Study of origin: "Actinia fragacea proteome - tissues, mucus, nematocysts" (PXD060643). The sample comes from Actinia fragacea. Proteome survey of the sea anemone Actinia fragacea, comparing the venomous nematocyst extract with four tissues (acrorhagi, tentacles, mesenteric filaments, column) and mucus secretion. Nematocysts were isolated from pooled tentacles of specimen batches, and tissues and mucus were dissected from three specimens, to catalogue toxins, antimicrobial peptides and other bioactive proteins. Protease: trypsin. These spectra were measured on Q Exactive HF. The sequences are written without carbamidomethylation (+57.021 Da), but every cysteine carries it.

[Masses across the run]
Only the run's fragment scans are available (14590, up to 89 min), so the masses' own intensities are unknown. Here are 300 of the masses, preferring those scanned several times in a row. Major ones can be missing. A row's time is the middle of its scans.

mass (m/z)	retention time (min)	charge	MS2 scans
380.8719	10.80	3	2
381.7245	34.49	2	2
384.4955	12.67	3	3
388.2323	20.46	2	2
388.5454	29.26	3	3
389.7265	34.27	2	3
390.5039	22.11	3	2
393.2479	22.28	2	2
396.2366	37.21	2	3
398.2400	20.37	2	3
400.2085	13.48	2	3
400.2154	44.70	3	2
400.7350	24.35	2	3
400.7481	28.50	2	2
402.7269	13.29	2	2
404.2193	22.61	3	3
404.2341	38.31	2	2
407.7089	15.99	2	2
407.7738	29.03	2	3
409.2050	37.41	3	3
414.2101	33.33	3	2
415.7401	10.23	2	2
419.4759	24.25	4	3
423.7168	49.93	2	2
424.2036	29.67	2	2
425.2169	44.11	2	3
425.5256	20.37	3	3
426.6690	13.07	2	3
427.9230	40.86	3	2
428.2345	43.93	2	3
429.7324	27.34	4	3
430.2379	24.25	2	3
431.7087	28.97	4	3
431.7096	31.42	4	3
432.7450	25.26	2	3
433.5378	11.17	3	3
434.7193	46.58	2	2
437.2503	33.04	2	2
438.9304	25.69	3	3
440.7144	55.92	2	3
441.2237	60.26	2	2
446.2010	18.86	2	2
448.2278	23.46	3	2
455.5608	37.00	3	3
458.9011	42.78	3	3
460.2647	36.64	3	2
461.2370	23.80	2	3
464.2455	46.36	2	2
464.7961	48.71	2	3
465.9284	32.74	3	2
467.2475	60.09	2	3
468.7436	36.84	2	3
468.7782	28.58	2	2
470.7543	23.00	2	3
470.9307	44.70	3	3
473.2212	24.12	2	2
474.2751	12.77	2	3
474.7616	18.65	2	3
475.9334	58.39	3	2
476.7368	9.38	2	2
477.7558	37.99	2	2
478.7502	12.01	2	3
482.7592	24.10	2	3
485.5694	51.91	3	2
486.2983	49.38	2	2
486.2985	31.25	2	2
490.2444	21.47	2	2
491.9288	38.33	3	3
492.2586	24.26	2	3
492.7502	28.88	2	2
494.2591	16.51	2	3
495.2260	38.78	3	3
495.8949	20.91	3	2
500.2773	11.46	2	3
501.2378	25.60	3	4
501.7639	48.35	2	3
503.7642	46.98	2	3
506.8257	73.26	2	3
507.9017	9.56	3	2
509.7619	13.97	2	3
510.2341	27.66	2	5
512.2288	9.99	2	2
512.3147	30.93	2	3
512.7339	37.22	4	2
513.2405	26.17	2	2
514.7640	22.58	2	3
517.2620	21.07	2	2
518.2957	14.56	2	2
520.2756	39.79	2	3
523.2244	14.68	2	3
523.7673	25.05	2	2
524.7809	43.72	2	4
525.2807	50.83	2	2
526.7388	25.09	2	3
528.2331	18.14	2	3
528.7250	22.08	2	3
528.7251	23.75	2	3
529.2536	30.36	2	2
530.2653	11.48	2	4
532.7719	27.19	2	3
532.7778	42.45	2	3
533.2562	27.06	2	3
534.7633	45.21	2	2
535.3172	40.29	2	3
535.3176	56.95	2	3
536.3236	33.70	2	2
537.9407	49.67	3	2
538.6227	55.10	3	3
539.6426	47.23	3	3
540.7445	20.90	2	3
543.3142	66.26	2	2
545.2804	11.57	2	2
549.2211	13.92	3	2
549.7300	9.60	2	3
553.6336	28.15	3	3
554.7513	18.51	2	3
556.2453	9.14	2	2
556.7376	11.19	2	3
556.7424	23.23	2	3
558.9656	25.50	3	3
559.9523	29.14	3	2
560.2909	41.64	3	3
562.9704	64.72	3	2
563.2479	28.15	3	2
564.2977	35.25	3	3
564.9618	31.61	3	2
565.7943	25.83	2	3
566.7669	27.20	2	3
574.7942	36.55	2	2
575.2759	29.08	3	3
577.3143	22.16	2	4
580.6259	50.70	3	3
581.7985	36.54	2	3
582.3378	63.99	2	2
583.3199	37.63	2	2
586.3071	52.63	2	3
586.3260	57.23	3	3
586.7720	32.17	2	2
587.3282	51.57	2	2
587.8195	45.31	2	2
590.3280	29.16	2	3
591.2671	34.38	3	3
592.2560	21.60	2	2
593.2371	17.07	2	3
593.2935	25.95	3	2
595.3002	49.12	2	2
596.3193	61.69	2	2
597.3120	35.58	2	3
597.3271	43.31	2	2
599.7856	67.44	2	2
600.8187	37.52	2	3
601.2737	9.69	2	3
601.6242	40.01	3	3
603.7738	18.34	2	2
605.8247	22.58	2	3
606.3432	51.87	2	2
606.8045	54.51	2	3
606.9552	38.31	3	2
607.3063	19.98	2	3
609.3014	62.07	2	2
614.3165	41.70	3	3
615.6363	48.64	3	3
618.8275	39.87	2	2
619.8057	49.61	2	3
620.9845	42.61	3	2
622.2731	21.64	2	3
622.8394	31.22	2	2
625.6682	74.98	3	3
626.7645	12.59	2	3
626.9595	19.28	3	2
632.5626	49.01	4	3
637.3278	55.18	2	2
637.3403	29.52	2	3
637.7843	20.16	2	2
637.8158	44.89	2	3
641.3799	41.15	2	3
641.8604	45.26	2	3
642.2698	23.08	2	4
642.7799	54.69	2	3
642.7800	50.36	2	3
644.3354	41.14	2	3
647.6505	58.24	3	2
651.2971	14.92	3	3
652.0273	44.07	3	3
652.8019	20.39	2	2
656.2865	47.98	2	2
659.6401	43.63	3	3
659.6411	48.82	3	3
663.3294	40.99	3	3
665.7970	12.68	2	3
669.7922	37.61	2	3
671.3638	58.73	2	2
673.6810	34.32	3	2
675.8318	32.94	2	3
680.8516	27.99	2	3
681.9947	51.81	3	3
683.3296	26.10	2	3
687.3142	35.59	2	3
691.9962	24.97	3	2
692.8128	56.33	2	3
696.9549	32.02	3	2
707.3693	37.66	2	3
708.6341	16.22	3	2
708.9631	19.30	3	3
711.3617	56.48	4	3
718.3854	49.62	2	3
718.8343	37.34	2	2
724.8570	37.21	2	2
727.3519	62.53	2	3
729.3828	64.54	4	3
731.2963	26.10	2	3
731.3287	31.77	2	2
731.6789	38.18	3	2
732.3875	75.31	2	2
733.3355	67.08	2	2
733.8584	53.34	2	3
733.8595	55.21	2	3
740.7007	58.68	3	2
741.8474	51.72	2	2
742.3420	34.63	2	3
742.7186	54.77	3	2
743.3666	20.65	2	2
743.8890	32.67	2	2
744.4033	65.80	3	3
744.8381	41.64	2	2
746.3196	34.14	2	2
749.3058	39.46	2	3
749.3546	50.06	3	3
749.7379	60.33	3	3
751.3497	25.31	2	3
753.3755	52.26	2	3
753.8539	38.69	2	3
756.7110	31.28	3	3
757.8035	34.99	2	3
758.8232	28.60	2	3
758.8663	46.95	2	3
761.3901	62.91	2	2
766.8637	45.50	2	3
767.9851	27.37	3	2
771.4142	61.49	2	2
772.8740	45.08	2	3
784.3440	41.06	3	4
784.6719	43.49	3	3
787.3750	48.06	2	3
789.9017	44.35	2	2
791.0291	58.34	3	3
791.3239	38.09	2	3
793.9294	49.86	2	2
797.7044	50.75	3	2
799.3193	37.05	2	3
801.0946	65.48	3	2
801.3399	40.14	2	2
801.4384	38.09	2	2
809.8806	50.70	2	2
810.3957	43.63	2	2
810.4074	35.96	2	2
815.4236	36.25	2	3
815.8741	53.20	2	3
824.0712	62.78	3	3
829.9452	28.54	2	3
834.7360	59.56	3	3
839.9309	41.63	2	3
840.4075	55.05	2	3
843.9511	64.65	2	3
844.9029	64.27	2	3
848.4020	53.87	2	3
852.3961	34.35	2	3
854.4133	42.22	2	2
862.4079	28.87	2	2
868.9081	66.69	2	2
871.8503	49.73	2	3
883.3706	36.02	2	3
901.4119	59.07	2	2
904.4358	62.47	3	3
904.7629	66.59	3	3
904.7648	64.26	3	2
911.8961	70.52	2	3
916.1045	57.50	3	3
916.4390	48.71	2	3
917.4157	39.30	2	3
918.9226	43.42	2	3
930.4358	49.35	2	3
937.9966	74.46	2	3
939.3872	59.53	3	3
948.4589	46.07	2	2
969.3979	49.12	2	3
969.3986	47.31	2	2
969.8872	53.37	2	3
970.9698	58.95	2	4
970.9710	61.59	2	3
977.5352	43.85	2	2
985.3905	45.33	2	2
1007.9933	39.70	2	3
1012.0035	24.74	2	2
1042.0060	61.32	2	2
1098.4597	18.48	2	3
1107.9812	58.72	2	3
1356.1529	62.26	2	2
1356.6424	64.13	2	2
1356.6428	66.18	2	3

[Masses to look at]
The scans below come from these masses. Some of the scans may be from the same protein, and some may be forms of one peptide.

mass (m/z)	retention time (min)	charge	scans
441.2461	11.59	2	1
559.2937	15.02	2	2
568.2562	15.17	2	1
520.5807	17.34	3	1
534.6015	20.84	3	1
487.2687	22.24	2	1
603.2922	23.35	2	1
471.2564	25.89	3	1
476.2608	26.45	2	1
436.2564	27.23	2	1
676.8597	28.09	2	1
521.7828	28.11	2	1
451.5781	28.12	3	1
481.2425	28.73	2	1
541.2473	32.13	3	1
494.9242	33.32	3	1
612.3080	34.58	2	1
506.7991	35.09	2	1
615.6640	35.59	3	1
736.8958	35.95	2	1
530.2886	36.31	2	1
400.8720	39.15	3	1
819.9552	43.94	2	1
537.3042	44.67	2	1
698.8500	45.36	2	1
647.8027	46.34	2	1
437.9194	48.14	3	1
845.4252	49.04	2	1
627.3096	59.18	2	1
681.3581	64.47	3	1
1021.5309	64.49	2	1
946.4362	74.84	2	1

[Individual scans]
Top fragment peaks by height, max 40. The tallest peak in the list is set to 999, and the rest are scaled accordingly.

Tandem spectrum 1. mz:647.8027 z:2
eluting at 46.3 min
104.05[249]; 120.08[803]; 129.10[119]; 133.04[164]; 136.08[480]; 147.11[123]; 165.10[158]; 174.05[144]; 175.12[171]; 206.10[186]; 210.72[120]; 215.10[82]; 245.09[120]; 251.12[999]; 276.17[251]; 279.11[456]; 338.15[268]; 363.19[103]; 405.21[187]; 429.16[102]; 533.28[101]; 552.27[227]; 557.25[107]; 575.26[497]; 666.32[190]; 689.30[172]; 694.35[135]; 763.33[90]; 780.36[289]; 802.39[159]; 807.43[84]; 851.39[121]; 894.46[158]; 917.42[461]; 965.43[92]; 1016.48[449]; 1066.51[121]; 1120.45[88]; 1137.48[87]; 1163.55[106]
Fragment matches: [(147.11, "y1"), (363.19, "y3"), (575.26, "y5"), (689.30, "y6"), (802.39, "y7"), (917.42, "y8"), (1016.48, "y9"), (1163.55, "y10"), (279.11, "b2"), (129.10, "y1-H2O"), (557.25, "y5-H2O"), (251.12, "a2"), (215.10, "internal VD"), (429.16, "internal PDTD"), (104.05, "immonium M"), (120.08, "immonium F")]
Suggested sequence: MFVDLNPDTDK
Assignment confidence: 99%

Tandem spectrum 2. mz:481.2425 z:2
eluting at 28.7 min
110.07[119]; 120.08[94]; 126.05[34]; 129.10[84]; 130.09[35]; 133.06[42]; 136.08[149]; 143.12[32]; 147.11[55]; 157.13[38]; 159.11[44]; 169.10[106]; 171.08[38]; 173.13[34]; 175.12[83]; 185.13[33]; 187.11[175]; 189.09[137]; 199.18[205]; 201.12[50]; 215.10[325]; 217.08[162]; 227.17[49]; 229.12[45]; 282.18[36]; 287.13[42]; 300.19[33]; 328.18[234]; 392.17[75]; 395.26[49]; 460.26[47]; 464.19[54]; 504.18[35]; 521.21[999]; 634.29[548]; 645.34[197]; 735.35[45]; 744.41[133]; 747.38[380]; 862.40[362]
Fragment matches: [(464.19, "y3"), (521.21, "y4"), (634.29, "y5"), (747.38, "y6"), (862.40, "y7"), (215.10, "b2"), (328.18, "b3"), (287.13, "y2-NH3"), (504.18, "y4-NH3"), (187.11, "a2"), (300.19, "a3"), (199.18, "internal LI-CO"), (201.12, "internal DL-CO"), (227.17, "internal LI"), (229.12, "internal DL")]
Suggested sequence: VDLIGCRE
Assignment confidence: 99%

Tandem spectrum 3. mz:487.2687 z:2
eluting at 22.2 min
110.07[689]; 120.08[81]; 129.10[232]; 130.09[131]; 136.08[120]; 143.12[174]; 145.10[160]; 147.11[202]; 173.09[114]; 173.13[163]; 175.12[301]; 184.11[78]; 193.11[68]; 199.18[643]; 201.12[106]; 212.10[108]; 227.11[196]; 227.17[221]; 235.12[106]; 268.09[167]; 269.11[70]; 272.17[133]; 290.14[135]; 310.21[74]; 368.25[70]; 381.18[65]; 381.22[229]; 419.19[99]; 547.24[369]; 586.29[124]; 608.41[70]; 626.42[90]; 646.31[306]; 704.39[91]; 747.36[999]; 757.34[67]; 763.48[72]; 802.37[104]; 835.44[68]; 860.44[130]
Fragment matches: [(175.12, "y1"), (290.14, "y2"), (419.19, "y3"), (547.24, "y4"), (646.31, "y5"), (747.36, "y6"), (860.44, "y7"), (227.17, "b2"), (310.21, "b3-H2O"), (199.18, "a2"), (173.13, "internal TV-CO"), (201.12, "internal TV")]
Suggested sequence: LLTVQEDR
Assignment confidence: 99%

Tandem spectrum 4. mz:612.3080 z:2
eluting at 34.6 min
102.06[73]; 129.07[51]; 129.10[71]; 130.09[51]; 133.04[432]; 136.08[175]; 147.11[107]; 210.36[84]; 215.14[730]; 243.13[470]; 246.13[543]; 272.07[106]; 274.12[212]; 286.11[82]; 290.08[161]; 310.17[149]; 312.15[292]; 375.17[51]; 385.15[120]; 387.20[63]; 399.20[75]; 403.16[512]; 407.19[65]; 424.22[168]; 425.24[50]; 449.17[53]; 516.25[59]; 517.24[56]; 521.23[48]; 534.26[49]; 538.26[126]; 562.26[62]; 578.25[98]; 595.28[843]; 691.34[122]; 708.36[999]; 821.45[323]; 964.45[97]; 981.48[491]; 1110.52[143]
Fragment matches: [(147.11, "y1"), (310.17, "y2"), (424.22, "y3"), (538.26, "y4"), (595.28, "y5"), (708.36, "y6"), (821.45, "y7"), (981.48, "y8"), (1110.52, "y9"), (243.13, "b2"), (403.16, "b3"), (516.25, "b4"), (129.10, "y1-H2O"), (130.09, "y1-NH3"), (407.19, "y3-NH3"), (521.23, "y4-NH3"), (578.25, "y5-NH3"), (691.34, "y6-NH3"), (964.45, "y8-NH3"), (385.15, "b3-H2O"), (215.14, "a2"), (375.17, "a3"), (246.13, "internal CI-CO"), (272.07, "internal EC-H2O"), (274.12, "internal CI"), (286.11, "internal GNN"), (290.08, "internal EC"), (387.20, "internal CIL"), (399.20, "internal LGNN"), (449.17, "internal GNNY"), (102.06, "immonium E"), (133.04, "immonium C(cam)"), (136.08, "immonium Y")]
Suggested sequence: IECILGNNYK
Assignment confidence: 99%

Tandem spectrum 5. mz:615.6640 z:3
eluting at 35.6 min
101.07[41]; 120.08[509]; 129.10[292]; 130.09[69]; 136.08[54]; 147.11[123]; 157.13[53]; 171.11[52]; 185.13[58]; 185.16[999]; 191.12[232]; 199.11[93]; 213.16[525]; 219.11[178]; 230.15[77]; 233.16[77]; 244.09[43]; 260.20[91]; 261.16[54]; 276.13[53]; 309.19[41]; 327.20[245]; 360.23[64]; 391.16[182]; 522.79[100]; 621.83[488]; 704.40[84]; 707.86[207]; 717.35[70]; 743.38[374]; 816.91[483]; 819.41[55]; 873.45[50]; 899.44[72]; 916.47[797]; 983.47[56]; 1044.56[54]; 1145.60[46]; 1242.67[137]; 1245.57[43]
Fragment matches: [(147.11, "y1"), (260.20, "y2"), (819.41, "y7"), (916.47, "y8"), (1044.56, "y9"), (522.79, "y9^2"), (1145.60, "y10"), (1242.67, "y11"), (621.83, "y11^2"), (707.86, "y13^2"), (743.38, "y14^2"), (816.91, "y15^2"), (873.45, "y16^2"), (213.16, "b2"), (360.23, "b3"), (129.10, "y1-H2O"), (130.09, "y1-NH3"), (899.44, "y8-NH3"), (185.16, "a2"), (171.11, "internal PT-CO"), (191.12, "internal FA-CO"), (199.11, "internal PT"), (219.11, "internal FA"), (230.15, "internal TK"), (233.16, "internal LF-CO"), (244.09, "internal AGD"), (261.16, "internal LF"), (276.13, "internal FAG"), (309.19, "internal PTK-H2O"), (327.20, "internal PTK"), (391.16, "internal FAGD"), (101.07, "immonium Q"), (120.08, "immonium F")]
Suggested sequence: VLFAGDPTKPDTTNQIK
Assignment confidence: 99%

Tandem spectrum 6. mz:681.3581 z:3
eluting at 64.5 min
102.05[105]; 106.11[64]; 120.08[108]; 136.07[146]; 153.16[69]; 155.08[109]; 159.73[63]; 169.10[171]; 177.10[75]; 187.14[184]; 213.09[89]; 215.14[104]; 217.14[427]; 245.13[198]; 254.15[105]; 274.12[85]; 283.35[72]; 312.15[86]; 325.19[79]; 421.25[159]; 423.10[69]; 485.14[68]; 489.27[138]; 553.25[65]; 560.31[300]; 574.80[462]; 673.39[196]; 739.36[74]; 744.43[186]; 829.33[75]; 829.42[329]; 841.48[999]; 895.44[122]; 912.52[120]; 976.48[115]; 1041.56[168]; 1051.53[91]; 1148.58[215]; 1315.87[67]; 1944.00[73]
Fragment matches: [(489.27, "y4"), (560.31, "y5"), (673.39, "y6"), (744.43, "y7"), (841.48, "y8"), (421.25, "y8^2"), (912.52, "y9"), (1041.56, "y10"), (245.13, "b2"), (217.14, "a2"), (169.10, "internal AP"), (213.09, "internal PD"), (312.15, "internal PDV"), (102.05, "immonium E")]
Suggested sequence: MLPDVSASSLEAPAIAINSR
Assignment confidence: 90%

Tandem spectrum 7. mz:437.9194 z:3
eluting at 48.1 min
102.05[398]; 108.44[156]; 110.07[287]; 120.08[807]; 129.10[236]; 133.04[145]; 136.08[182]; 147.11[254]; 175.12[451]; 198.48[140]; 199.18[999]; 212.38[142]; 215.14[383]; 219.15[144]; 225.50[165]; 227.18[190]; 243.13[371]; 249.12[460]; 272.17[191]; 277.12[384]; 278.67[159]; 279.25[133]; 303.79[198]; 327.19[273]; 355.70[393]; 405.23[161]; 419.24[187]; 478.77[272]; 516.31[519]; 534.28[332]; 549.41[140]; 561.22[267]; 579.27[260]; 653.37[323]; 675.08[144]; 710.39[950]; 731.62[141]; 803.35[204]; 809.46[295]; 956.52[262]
Fragment matches: [(175.12, "y1"), (516.31, "y4"), (653.37, "y5"), (327.19, "y5^2"), (710.39, "y6"), (355.70, "y6^2"), (809.46, "y7"), (405.23, "y7^2"), (956.52, "y8"), (478.77, "y8^2"), (227.18, "b2"), (534.28, "y9-H2O^2"), (199.18, "a2"), (215.14, "internal LE-CO"), (243.13, "internal LE"), (249.12, "internal EF-CO"), (277.12, "internal EF"), (102.05, "immonium E"), (110.07, "immonium H"), (120.08, "immonium F")]
Suggested sequence: LLEFVGHEVLR
Assignment confidence: 99%

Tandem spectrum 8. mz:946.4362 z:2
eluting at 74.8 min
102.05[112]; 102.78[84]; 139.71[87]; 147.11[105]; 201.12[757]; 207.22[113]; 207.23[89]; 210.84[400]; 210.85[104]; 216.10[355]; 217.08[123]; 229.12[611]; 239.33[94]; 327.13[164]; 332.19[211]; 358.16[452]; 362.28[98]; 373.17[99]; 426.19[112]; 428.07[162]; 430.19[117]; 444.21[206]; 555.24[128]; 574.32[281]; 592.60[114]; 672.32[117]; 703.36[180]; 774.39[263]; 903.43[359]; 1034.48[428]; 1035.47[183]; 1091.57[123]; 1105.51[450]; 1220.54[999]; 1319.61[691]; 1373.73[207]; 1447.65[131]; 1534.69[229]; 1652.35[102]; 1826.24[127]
Fragment matches: [(147.11, "y1"), (332.19, "y3"), (574.32, "y5"), (703.36, "y6"), (774.39, "y7"), (903.43, "y8"), (1034.48, "y9"), (1105.51, "y10"), (1220.54, "y11"), (1319.61, "y12"), (1447.65, "y13"), (1534.69, "y14"), (229.12, "b2"), (358.16, "b3"), (672.32, "b6"), (444.21, "y4-NH3"), (555.24, "b5-H2O"), (201.12, "a2"), (216.10, "internal SQ"), (217.08, "internal ES"), (430.19, "internal SQVD"), (102.05, "immonium E")]
Suggested sequence: DLESQVDAMEAELENAK
Assignment confidence: 99%

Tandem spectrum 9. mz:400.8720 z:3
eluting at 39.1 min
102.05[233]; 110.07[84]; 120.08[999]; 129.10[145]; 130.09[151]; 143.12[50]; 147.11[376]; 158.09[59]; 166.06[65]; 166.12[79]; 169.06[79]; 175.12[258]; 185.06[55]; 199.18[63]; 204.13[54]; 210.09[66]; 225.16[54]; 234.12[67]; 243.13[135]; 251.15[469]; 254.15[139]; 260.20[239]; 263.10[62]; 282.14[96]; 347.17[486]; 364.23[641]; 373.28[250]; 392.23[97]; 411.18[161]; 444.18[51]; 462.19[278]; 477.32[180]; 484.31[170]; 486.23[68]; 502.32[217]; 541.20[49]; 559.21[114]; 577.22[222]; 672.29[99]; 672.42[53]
Fragment matches: [(175.12, "y1"), (347.17, "y3"), (462.19, "y4"), (577.22, "y5"), (251.15, "b2"), (364.23, "b3"), (477.32, "b4"), (158.09, "y1-NH3"), (444.18, "y4-H2O"), (559.21, "y5-H2O"), (263.10, "internal FD"), (110.07, "immonium H"), (120.08, "immonium F")]
Suggested sequence: IHILFDDGDR
Assignment confidence: 99%

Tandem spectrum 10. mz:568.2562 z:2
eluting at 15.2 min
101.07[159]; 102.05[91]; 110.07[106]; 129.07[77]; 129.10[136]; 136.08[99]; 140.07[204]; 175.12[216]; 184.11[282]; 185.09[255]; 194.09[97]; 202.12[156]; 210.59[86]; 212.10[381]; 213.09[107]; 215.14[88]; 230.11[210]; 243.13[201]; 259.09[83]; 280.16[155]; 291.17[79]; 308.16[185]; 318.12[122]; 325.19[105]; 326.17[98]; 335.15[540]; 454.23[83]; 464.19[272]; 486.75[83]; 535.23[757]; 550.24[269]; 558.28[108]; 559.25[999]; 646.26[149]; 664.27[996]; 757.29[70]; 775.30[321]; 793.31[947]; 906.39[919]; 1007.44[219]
Fragment matches: [(175.12, "y1"), (335.15, "y2"), (464.19, "y3"), (535.23, "y4"), (664.27, "y5"), (793.31, "y6"), (906.39, "y7"), (1007.44, "y8"), (230.11, "b2"), (318.12, "y2-NH3"), (646.26, "y5-H2O"), (775.30, "y6-H2O"), (212.10, "b2-H2O"), (213.09, "b2-NH3"), (325.19, "b3-H2O"), (326.17, "b3-NH3"), (454.23, "b4-H2O"), (101.07, "a1"), (202.12, "a2"), (559.25, "precursor-H2O^2"), (215.14, "internal TL"), (243.13, "internal LE"), (259.09, "internal EE"), (102.05, "immonium E")]
Suggested sequence: QTLEEAECR
Assignment confidence: 99%

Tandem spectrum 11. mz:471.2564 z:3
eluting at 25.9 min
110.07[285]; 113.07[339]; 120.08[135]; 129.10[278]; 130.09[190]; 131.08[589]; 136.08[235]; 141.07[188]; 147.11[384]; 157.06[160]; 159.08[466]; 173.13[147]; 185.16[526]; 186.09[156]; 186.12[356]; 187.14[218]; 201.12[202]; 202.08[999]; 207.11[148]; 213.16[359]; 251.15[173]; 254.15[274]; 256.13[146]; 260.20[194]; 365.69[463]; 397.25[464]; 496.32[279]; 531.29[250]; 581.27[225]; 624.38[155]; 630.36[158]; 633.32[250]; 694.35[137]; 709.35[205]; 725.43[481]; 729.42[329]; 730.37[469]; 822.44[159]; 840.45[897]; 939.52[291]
Fragment matches: [(147.11, "y1"), (260.20, "y2"), (397.25, "y3"), (496.32, "y4"), (624.38, "y5"), (725.43, "y6"), (840.45, "y7"), (939.52, "y8"), (159.08, "b2"), (633.32, "b12^2"), (129.10, "y1-H2O"), (130.09, "y1-NH3"), (822.44, "y7-H2O"), (141.07, "b2-H2O"), (254.15, "b3-H2O"), (131.08, "a2"), (173.13, "internal IS-CO"), (201.12, "internal IS"), (202.08, "internal SN"), (251.15, "internal HI"), (110.07, "immonium H")]
Suggested sequence: GTISNVDTQVHIK
Assignment confidence: 99%

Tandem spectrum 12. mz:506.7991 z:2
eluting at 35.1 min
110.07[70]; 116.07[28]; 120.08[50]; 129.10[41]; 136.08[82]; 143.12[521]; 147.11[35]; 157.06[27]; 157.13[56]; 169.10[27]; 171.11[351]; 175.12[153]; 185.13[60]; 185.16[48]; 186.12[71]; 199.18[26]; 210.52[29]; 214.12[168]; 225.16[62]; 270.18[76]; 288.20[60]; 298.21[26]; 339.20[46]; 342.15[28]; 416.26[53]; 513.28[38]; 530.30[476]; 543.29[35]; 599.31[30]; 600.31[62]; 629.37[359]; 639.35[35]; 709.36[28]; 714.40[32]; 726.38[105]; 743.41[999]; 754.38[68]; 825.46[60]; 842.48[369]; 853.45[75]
Fragment matches: [(175.12, "y1"), (288.20, "y2"), (416.26, "y3"), (530.30, "y4"), (629.37, "y5"), (743.41, "y6"), (842.48, "y7"), (171.11, "b2"), (270.18, "b3"), (513.28, "y4-NH3"), (726.38, "y6-NH3"), (825.46, "y7-NH3"), (143.12, "a2"), (186.12, "internal VN-CO"), (214.12, "internal VN")]
Suggested sequence: GLVNVNQLR
Assignment confidence: 99%

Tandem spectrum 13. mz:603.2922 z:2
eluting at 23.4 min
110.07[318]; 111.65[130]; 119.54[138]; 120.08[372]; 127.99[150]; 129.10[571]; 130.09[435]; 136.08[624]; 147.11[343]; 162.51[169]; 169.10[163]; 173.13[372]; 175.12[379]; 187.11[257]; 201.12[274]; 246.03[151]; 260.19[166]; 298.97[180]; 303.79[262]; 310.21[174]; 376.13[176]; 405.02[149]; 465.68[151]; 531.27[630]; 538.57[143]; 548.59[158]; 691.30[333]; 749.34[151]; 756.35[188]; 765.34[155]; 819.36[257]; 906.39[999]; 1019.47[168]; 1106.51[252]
Fragment matches: [(175.12, "y1"), (531.27, "y4"), (691.30, "y5"), (819.36, "y6"), (906.39, "y7"), (1019.47, "y8"), (1106.51, "y9"), (187.11, "b2"), (169.10, "b2-H2O"), (376.13, "internal SQC")]
Suggested sequence: VSISQCPVCR
Assignment confidence: 99%

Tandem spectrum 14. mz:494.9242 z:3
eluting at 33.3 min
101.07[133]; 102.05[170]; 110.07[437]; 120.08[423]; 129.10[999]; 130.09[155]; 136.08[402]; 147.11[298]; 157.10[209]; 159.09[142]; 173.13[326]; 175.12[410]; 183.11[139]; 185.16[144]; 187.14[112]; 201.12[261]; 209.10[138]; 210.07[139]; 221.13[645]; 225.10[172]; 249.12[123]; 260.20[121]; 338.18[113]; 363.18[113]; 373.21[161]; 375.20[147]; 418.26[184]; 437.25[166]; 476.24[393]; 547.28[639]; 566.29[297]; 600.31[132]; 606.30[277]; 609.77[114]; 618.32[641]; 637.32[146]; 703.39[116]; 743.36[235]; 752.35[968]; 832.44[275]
Fragment matches: [(175.12, "y1"), (375.20, "y3"), (476.24, "y4"), (547.28, "y5"), (618.32, "y6"), (225.10, "b2"), (338.18, "b3"), (437.25, "b4"), (566.29, "b5"), (637.32, "b6"), (752.35, "b7"), (600.31, "y6-H2O"), (173.13, "internal SL-CO"), (183.11, "internal SL-H2O"), (201.12, "internal SL"), (102.05, "immonium E"), (110.07, "immonium H")]
Suggested sequence: HSLVEADIAATAER
Assignment confidence: 99%

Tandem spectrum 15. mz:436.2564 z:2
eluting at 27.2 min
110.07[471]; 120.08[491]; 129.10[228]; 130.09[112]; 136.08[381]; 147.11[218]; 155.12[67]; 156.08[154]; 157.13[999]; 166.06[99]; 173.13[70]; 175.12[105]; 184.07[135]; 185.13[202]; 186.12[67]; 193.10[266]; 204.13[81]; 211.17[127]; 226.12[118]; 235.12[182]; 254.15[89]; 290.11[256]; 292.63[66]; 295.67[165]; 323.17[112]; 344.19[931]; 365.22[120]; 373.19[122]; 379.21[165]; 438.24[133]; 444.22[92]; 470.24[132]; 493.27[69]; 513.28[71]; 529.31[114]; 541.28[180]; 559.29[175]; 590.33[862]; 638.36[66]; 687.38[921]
Fragment matches: [(147.11, "y1"), (365.22, "y3"), (493.27, "y4"), (590.33, "y5"), (295.67, "y5^2"), (687.38, "y6"), (344.19, "y6^2"), (185.13, "b2"), (129.10, "y1-H2O"), (130.09, "y1-NH3"), (157.13, "a2"), (226.12, "internal PQ"), (323.17, "internal PPQ"), (373.19, "internal PQF"), (444.22, "internal PQFA"), (470.24, "internal PPQF"), (541.28, "internal PPQFA"), (120.08, "immonium F")]
Suggested sequence: ALPPQFAK
Assignment confidence: 98%

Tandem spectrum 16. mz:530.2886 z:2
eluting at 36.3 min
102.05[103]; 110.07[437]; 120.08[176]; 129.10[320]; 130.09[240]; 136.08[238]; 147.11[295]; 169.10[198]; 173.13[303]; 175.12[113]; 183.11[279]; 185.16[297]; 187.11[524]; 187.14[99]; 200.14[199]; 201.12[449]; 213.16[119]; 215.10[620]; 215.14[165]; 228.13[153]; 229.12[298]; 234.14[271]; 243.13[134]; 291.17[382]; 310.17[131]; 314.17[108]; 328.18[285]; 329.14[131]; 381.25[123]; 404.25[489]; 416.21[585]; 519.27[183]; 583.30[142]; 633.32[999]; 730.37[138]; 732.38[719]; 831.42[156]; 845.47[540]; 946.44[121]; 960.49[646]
Fragment matches: [(147.11, "y1"), (234.14, "y2"), (291.17, "y3"), (404.25, "y4"), (519.27, "y5"), (633.32, "y6"), (732.38, "y7"), (845.47, "y8"), (960.49, "y9"), (215.10, "b2"), (328.18, "b3"), (129.10, "y1-H2O"), (130.09, "y1-NH3"), (310.17, "b3-H2O"), (187.11, "a2"), (185.16, "internal LV-CO"), (201.12, "internal DL-CO"), (213.16, "internal LV"), (229.12, "internal DL"), (329.14, "internal VND")]
Suggested sequence: VDLVNDLGSK
Assignment confidence: 99%

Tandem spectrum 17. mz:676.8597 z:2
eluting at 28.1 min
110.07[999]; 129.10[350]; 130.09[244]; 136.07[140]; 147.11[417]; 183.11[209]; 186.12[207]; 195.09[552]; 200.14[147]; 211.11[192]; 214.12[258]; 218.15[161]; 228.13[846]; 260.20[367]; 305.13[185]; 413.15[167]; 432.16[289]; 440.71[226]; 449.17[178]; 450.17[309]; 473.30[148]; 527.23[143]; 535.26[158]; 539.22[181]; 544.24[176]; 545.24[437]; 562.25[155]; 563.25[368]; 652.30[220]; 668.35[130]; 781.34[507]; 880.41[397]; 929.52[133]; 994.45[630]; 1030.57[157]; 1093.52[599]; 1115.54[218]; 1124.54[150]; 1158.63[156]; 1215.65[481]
Fragment matches: [(147.11, "y1"), (260.20, "y2"), (473.30, "y4"), (929.52, "y8"), (1030.57, "y9"), (1158.63, "y10"), (1215.65, "y11"), (195.09, "b2"), (539.22, "b5"), (781.34, "b7"), (880.41, "b8"), (440.71, "b8^2"), (994.45, "b9"), (1093.52, "b10"), (129.10, "y1-H2O"), (130.09, "y1-NH3"), (305.13, "b3-H2O"), (186.12, "internal VN-CO"), (214.12, "internal VN"), (110.07, "immonium H")]
Suggested sequence: HGQTDVE[Methyl]VNVIK
Assignment confidence: 45%
Could also be: HGQTD[Methyl]VEVNVIK (35%)
These differ only in where the modification sits.

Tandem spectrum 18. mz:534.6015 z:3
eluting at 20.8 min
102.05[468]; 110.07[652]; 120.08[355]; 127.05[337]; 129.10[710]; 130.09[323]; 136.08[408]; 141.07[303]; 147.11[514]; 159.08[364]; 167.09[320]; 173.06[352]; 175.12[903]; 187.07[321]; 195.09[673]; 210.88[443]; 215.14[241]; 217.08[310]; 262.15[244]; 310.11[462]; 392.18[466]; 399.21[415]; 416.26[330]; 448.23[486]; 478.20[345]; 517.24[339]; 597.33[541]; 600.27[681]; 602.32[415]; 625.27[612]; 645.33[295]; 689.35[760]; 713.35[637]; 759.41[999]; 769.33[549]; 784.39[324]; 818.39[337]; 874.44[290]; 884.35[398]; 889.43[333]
Fragment matches: [(175.12, "y1"), (416.26, "y3"), (602.32, "y5"), (689.35, "y6"), (818.39, "y7"), (889.43, "y8"), (600.27, "b5"), (713.35, "b6"), (784.39, "b7"), (102.05, "immonium E")]
Suggested sequence: QRDEALAESGELQR
Assignment confidence: 99%

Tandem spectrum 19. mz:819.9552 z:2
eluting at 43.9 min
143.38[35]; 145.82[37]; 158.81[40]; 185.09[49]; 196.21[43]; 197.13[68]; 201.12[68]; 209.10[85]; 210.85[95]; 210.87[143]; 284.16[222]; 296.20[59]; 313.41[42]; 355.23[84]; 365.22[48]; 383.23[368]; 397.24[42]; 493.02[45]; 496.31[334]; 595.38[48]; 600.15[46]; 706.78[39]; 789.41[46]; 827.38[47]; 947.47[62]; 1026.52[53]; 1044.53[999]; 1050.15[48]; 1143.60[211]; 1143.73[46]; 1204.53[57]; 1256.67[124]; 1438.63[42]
Fragment matches: [(789.41, "y8"), (947.47, "y10"), (1044.53, "y11"), (1143.60, "y12"), (1256.67, "y13"), (185.09, "b2"), (284.16, "b3"), (383.23, "b4"), (496.31, "b5"), (595.38, "b6"), (201.12, "y2-NH3"), (1026.52, "y11-H2O"), (365.22, "b4-H2O"), (355.23, "a4"), (197.13, "internal PV"), (296.20, "internal PVV")]
Suggested sequence: SPVVIVPGTGGSQLEAK
Assignment confidence: 90%

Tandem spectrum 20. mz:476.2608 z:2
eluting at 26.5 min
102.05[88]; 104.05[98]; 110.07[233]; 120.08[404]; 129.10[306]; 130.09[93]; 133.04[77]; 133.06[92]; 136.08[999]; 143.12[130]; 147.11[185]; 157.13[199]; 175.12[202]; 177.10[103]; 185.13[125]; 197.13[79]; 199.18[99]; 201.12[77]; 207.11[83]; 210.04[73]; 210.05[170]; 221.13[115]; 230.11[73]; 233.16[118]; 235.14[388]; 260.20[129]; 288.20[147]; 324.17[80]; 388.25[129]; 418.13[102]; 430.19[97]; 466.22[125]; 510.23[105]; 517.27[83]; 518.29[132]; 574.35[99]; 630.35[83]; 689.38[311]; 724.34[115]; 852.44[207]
Fragment matches: [(147.11, "y1"), (260.20, "y2"), (388.25, "y4"), (574.35, "y6"), (689.38, "y7"), (852.44, "y8"), (129.10, "y1-H2O"), (130.09, "y1-NH3"), (235.14, "a2"), (136.08, "immonium Y")]
Suggested sequence: VYDSVGALK
Assignment confidence: 99%

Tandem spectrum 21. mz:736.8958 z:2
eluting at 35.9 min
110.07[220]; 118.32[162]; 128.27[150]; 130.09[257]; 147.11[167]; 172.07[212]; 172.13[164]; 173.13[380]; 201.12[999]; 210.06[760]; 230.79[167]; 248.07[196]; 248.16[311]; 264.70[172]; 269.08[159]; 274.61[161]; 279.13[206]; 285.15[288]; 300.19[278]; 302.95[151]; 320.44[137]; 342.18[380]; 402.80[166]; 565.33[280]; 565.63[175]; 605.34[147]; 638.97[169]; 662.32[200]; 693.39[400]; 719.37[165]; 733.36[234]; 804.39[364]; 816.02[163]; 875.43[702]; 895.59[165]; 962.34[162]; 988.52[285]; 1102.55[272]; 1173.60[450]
Fragment matches: [(147.11, "y1"), (248.16, "y2"), (662.32, "y5"), (733.36, "y6"), (804.39, "y7"), (875.43, "y8"), (988.52, "y9"), (1102.55, "y10"), (1173.60, "y11"), (201.12, "b2"), (300.19, "b3"), (130.09, "y1-NH3"), (173.13, "a2"), (285.15, "internal VAN"), (110.07, "immonium H")]
Suggested sequence: SLVANLAAANHYTK
Assignment confidence: 99%

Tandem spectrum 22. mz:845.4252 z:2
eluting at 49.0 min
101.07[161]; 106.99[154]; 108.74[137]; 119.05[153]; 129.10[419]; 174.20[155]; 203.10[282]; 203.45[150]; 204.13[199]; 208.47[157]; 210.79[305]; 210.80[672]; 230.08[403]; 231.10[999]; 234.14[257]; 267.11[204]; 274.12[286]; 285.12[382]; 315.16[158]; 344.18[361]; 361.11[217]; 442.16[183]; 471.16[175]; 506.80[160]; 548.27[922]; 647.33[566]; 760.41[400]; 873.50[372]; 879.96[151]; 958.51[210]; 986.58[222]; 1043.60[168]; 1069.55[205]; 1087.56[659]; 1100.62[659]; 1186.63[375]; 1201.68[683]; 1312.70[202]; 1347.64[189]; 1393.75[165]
Fragment matches: [(204.13, "y2"), (548.27, "y5"), (647.33, "y6"), (760.41, "y7"), (873.50, "y8"), (986.58, "y9"), (1043.60, "y10"), (1100.62, "y11"), (230.08, "b3"), (361.11, "b4"), (129.10, "y1-H2O"), (315.16, "y3-H2O"), (1312.70, "y13-NH3"), (471.16, "b5-H2O"), (101.07, "immonium Q")]
Suggested sequence: GDGMQTGGLLIVSQEGK
Assignment confidence: 99%

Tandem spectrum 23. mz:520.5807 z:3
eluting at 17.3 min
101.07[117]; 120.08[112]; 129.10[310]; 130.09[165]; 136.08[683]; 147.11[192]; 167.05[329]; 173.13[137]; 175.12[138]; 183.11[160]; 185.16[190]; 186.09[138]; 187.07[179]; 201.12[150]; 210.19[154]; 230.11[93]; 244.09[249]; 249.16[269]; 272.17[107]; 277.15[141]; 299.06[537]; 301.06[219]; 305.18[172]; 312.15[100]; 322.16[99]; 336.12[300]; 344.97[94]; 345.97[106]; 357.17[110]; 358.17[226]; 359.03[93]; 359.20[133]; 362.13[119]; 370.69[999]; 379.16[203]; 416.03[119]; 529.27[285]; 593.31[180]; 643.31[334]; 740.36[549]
Fragment matches: [(175.12, "y1"), (272.17, "y2"), (359.20, "y3"), (593.31, "y5"), (201.12, "b2"), (183.11, "b2-H2O"), (312.15, "b3-NH3"), (173.13, "a2"), (101.07, "immonium Q"), (136.08, "immonium Y")]
Suggested sequence: VTQVDYM[Oxidation]NPHSPR
Assignment confidence: 90%

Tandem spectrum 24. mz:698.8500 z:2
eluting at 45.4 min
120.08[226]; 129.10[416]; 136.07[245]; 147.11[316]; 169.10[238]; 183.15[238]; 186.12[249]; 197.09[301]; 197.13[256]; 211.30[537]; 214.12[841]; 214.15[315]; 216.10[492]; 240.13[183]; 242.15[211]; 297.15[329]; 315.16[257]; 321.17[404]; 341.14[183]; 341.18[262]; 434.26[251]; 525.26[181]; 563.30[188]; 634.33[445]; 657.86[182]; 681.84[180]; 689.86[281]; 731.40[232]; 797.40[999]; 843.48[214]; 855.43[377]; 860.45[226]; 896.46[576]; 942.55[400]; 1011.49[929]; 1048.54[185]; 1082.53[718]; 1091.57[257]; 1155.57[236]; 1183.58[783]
Fragment matches: [(147.11, "y1"), (321.17, "y3"), (434.26, "y4"), (563.30, "y5"), (634.33, "y6"), (797.40, "y7"), (896.46, "y8"), (1011.49, "y9"), (1082.53, "y10"), (1183.58, "y11"), (214.12, "b2"), (315.16, "b3"), (129.10, "y1-H2O"), (197.09, "b2-NH3"), (297.15, "b3-H2O"), (186.12, "a2"), (216.10, "internal NT"), (136.07, "immonium Y")]
Suggested sequence: VNTADVYAELSSK
Assignment confidence: 99%

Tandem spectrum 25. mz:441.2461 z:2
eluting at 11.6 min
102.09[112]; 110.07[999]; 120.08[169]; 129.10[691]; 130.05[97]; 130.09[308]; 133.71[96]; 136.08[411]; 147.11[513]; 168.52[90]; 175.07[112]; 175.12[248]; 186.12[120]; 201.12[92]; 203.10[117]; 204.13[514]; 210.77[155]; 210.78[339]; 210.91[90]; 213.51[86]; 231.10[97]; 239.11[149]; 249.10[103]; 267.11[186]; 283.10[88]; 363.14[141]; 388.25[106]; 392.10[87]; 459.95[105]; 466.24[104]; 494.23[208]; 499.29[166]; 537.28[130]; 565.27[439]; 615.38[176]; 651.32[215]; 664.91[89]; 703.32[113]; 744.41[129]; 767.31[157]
Fragment matches: [(147.11, "y1"), (204.13, "y2"), (388.25, "y4"), (615.38, "y6"), (744.41, "y7"), (267.11, "b2"), (494.23, "b4"), (565.27, "b5"), (129.10, "y1-H2O"), (130.09, "y1-NH3"), (186.12, "y2-H2O"), (249.10, "b2-H2O"), (363.14, "b3-H2O"), (239.11, "a2"), (466.24, "a4"), (537.28, "a5"), (110.07, "immonium H")]
Suggested sequence: HENLALGK
Assignment confidence: 99%

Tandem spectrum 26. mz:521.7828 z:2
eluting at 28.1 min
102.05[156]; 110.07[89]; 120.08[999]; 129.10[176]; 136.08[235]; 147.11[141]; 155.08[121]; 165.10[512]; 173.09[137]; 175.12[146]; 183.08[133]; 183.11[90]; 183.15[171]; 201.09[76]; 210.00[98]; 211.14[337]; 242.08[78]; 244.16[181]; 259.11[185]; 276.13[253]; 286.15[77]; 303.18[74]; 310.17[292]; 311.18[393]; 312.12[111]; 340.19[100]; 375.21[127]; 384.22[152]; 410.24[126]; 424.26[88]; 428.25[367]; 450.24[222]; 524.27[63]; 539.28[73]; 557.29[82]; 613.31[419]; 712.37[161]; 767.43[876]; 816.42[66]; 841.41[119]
Fragment matches: [(147.11, "y1"), (244.16, "y2"), (428.25, "y4"), (557.29, "y5"), (767.43, "y7"), (384.22, "y7^2"), (276.13, "b2"), (129.10, "y1-H2O"), (410.24, "y4-H2O"), (539.28, "y5-H2O"), (375.21, "y7-H2O^2"), (259.11, "b2-NH3"), (183.15, "internal PL-CO"), (211.14, "internal PL"), (340.19, "internal PLE"), (524.27, "internal PLEPS"), (102.05, "immonium E"), (120.08, "immonium F")]
Suggested sequence: FQPLEPSPK
Assignment confidence: 99%

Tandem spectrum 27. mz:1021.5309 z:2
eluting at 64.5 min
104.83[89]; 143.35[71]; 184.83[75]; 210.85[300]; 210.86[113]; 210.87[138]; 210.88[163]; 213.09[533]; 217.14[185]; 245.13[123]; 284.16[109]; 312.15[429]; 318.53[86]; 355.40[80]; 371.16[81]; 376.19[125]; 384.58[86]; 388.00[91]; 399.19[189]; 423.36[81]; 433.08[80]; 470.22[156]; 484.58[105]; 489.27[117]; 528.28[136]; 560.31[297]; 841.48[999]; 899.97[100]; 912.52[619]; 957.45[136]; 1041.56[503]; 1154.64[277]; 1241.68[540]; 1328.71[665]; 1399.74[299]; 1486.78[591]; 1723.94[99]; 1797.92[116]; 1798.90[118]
The same neutral mass as scan 6, in a different charge state and at about the same time. The peaks in common include scan 6's b2, y4, y5, y8, y9 and y10.
Fragment matches: [(376.19, "y3"), (489.27, "y4"), (560.31, "y5"), (841.48, "y8"), (912.52, "y9"), (1041.56, "y10"), (1154.64, "y11"), (1241.68, "y12"), (1328.71, "y13"), (1399.74, "y14"), (1486.78, "y15"), (1797.92, "y18"), (245.13, "b2"), (217.14, "a2"), (213.09, "internal PD"), (312.15, "internal PDV"), (399.19, "internal PDVS"), (470.22, "internal PDVSA")]
Suggested sequence: MLPDVSASSLEAPAIAINSR
Assignment confidence: 99%

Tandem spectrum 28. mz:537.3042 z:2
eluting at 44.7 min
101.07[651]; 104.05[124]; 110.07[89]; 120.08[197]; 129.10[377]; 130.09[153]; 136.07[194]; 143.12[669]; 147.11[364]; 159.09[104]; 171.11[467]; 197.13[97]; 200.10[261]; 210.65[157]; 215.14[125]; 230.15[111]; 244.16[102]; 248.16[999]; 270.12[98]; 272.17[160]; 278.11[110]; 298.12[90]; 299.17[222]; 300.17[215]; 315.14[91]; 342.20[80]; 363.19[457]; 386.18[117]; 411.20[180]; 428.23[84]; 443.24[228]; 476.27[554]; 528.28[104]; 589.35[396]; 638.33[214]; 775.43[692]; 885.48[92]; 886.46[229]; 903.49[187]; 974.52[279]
Fragment matches: [(147.11, "y1"), (248.16, "y2"), (363.19, "y3"), (476.27, "y4"), (589.35, "y5"), (775.43, "y6"), (903.49, "y7"), (974.52, "y8"), (171.11, "b2"), (299.17, "b3"), (129.10, "y1-H2O"), (130.09, "y1-NH3"), (230.15, "y2-H2O"), (885.48, "y7-H2O"), (886.46, "y7-NH3"), (443.24, "y7-H2O^2"), (143.12, "a2"), (200.10, "internal AQ"), (272.17, "internal WL-CO"), (300.17, "internal WL"), (315.14, "internal QW"), (342.20, "internal LLD"), (386.18, "internal AQW"), (428.23, "internal QWL"), (528.28, "internal WLLD"), (101.07, "immonium Q"), (159.09, "immonium W")]
Suggested sequence: VAQWLLDTK
Assignment confidence: 99%

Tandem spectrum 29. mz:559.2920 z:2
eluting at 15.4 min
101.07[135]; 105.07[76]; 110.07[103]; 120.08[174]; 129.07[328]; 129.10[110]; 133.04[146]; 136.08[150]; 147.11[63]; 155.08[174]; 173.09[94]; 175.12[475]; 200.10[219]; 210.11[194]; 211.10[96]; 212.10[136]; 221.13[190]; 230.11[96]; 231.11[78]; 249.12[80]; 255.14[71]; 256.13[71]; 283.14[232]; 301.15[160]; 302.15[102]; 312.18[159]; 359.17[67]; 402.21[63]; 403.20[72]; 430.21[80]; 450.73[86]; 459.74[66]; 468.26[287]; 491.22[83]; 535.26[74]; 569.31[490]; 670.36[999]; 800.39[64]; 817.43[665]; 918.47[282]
Fragment matches: [(175.12, "y1"), (312.18, "y2"), (468.26, "y4"), (569.31, "y5"), (670.36, "y6"), (817.43, "y7"), (918.47, "y8"), (459.74, "y8^2"), (129.07, "b2"), (200.10, "b3"), (301.15, "b4"), (450.73, "y8-H2O^2"), (283.14, "b4-H2O"), (430.21, "b5-H2O"), (101.07, "a2"), (155.08, "internal AT-H2O"), (173.09, "internal AT"), (212.10, "internal GAT-H2O"), (221.13, "internal TF-CO"), (230.11, "internal GAT"), (231.11, "internal TF-H2O"), (249.12, "internal TF"), (110.07, "immonium H"), (120.08, "immonium F")]
Suggested sequence: AGATFTTGVHR
Assignment confidence: 99%

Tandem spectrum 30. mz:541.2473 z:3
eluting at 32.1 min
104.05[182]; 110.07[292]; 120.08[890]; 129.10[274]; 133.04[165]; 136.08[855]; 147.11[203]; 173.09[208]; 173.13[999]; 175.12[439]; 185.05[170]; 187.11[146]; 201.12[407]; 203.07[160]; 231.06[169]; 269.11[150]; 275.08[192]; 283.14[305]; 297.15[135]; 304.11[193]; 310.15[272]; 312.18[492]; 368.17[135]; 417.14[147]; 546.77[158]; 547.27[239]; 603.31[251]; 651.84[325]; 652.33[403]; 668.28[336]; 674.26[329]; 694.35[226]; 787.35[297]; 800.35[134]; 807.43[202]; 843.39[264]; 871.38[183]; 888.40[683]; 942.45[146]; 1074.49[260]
Fragment matches: [(175.12, "y1"), (312.18, "y2"), (674.26, "y5"), (787.35, "y6"), (888.40, "y7"), (1074.49, "y9"), (201.12, "b2"), (173.13, "a2"), (304.11, "internal SDT"), (104.05, "immonium M"), (110.07, "immonium H"), (133.04, "immonium C(cam)")]
Suggested sequence: LSDTMSVTLSCDHR
Assignment confidence: 99%

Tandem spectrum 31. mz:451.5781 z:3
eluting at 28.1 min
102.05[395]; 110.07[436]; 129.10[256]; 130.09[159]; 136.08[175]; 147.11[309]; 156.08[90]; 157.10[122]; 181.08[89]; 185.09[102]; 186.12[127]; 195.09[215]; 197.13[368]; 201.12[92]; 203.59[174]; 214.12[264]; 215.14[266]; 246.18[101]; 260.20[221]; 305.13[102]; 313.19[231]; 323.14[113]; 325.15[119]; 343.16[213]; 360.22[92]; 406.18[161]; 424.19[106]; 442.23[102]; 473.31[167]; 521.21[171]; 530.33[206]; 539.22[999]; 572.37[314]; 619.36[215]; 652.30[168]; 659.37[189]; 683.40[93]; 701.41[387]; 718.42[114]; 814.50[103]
Fragment matches: no ion series assigned
Suggested sequence: none found

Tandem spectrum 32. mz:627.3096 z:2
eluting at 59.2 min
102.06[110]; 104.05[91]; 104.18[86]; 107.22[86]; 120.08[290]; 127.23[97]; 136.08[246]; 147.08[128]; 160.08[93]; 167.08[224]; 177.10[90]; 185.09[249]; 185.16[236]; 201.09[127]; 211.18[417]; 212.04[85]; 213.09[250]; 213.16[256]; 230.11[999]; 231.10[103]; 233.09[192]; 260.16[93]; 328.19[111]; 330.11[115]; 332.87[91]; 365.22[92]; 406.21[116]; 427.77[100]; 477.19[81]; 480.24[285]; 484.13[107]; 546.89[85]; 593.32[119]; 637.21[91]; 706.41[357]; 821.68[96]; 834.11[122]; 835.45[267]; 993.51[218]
Fragment matches: [(365.22, "y3"), (480.24, "y4"), (593.32, "y5"), (706.41, "y6"), (835.45, "y7"), (993.51, "y9"), (330.11, "b3-H2O"), (102.06, "a1"), (233.09, "a2"), (104.05, "immonium M"), (120.08, "immonium F")]
Suggested sequence: EMSAELIDAFK
Assignment confidence: 99%

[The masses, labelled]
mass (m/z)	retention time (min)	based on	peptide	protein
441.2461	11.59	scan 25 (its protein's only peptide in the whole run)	HENLALGK	Tyrosine-protein kinase (A0A6P8ILN3) (rests on one peptide)
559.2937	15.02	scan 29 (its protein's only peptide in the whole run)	AGATFTTGVHR	Uncharacterized protein LOC116286624 (A0A6P8H0Y3) (rests on one peptide)
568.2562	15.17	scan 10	QTLEEAECR	Tropomyosin-like (A0A6P8IPS3)
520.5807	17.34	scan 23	VTQVDYM[Oxidation]NPHSPR	Uncharacterized protein LOC116303199 (A0A6P8IQL5)
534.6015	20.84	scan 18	QRDEALAESGELQR	Spectrin beta chain (A0A6P8HCV3)
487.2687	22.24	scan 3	LLTVQEDR	Spectrin beta chain (A0A6P8HCV3)
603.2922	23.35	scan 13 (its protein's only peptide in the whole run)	VSISQCPVCR	E3 ubiquitin-protein ligase RNF166-like (A0A6P8HZ01) (rests on one peptide)
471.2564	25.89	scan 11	GTISNVDTQVHIK	Uncharacterized protein LOC116303199 (A0A6P8IQL5)
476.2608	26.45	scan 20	VYDSVGALK	Thimet oligopeptidase-like (A0A6P8HZ08)
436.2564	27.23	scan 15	ALPPQFAK	SH3 domain-binding glutamic acid-rich-like protein 3 (A0A6P8IQ09)
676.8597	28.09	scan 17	HGQTDVE[Methyl]VNVIK (only a guess)	Microtubule-associated protein RP/EB family member 1-like (A0A6P8H7L8), if the peptide is right
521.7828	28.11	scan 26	FQPLEPSPK	Uncharacterized protein LOC116291022 (A0A6P8HMX1)
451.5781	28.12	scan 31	unlabelled	-
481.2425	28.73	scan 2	VDLIGCRE	Uncharacterized protein LOC116291022 (A0A6P8HMX1)
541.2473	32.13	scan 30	LSDTMSVTLSCDHR	Acetyltransferase component of pyruvate dehydrogenase complex (A0A6P8I1U6)
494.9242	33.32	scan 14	HSLVEADIAATAER	Spectrin beta chain (A0A6P8HCV3)
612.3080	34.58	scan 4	IECILGNNYK	SH3 domain-binding glutamic acid-rich-like protein 3 (A0A6P8IQ09)
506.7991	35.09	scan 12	GLVNVNQLR	Uncharacterized protein LOC116303199 (A0A6P8IQL5)
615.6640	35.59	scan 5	VLFAGDPTKPDTTNQIK	Uncharacterized protein LOC116291022 (A0A6P8HMX1)
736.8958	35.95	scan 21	SLVANLAAANHYTK	Adenosine kinase (A0A6P8IBL1)
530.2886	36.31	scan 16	VDLVNDLGSK	Spectrin beta chain (A0A6P8HCV3)
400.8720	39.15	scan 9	IHILFDDGDR	Uncharacterized protein LOC116303199 (A0A6P8IQL5)
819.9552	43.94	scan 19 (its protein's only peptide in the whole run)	SPVVIVPGTGGSQLEAK	Group XV phospholipase A2-like (A0A6P8J4M4) (rests on one peptide)
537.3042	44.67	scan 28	VAQWLLDTK	Adenosine kinase (A0A6P8IBL1)
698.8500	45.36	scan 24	VNTADVYAELSSK	Thimet oligopeptidase-like (A0A6P8HZ08)
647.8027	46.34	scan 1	MFVDLNPDTDK	Guanine nucleotide-binding protein subunit alpha (A0A6P8H5S7)
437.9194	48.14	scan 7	LLEFVGHEVLR	arginine--tRNA ligase (A0A6P8HB84)
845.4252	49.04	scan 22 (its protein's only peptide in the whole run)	GDGMQTGGLLIVSQEGK	Prostamide/prostaglandin F synthase-like (A0A6P8I6R0) (rests on one peptide)
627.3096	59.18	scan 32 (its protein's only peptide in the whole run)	EMSAELIDAFK	Uncharacterized protein LOC116307644 (A0A6P8J2I9) (rests on one peptide)
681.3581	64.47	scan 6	MLPDVSASSLEAPAIAINSR	Uncharacterized protein LOC116303199 (A0A6P8IQL5)
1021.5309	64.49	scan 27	MLPDVSASSLEAPAIAINSR	Uncharacterized protein LOC116303199 (A0A6P8IQL5)
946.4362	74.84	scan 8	DLESQVDAMEAELENAK	Tropomyosin-like (A0A6P8IPS3)

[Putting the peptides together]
- Scans 2, 5 and 26: 3 peptides of Uncharacterized protein LOC116291022 (LOC116291022, A0A6P8HMX1, Actinia tenebrosa). These scans cover residues 73-89, 142-150 and 160-167 of its 167 residues.
- Scans 3, 14, 16 and 18: 4 peptides of Spectrin beta chain (LOC116290061, A0A6P8HCV3, Actinia tenebrosa). These scans cover residues 607-620, 946-955, 1098-1111 and 2110-2117 of its 2363 residues.
- Scans 4 and 15: 2 peptides of SH3 domain-binding glutamic acid-rich-like protein 3 (LOC116303172, A0A6P8IQ09, Actinia tenebrosa). These scans cover residues 24-33 and 61-68 of its 94 residues.
- Scans 6, 9, 11, 12, 23 and 27: 5 peptides of Uncharacterized protein LOC116303199 (LOC116303199, A0A6P8IQL5, Actinia tenebrosa). These scans cover residues 68-80, 161-180, 254-266, 437-446 and 512-520 of its 734 residues.
- Scans 8 and 10: 2 peptides of Tropomyosin-like (LOC116303629, A0A6P8IPS3, Actinia tenebrosa). These scans cover residues 13-21 and 206-222 of its 242 residues.
- Scans 20 and 24: 2 peptides of Thimet oligopeptidase-like (LOC116297513, A0A6P8HZ08, Actinia tenebrosa). These scans cover residues 34-42 and 556-568 of its 665 residues.
- Scans 21 and 28: 2 peptides of Adenosine kinase (LOC116298541, A0A6P8IBL1, Actinia tenebrosa). These scans cover residues 80-88 and 140-153 of its 351 residues.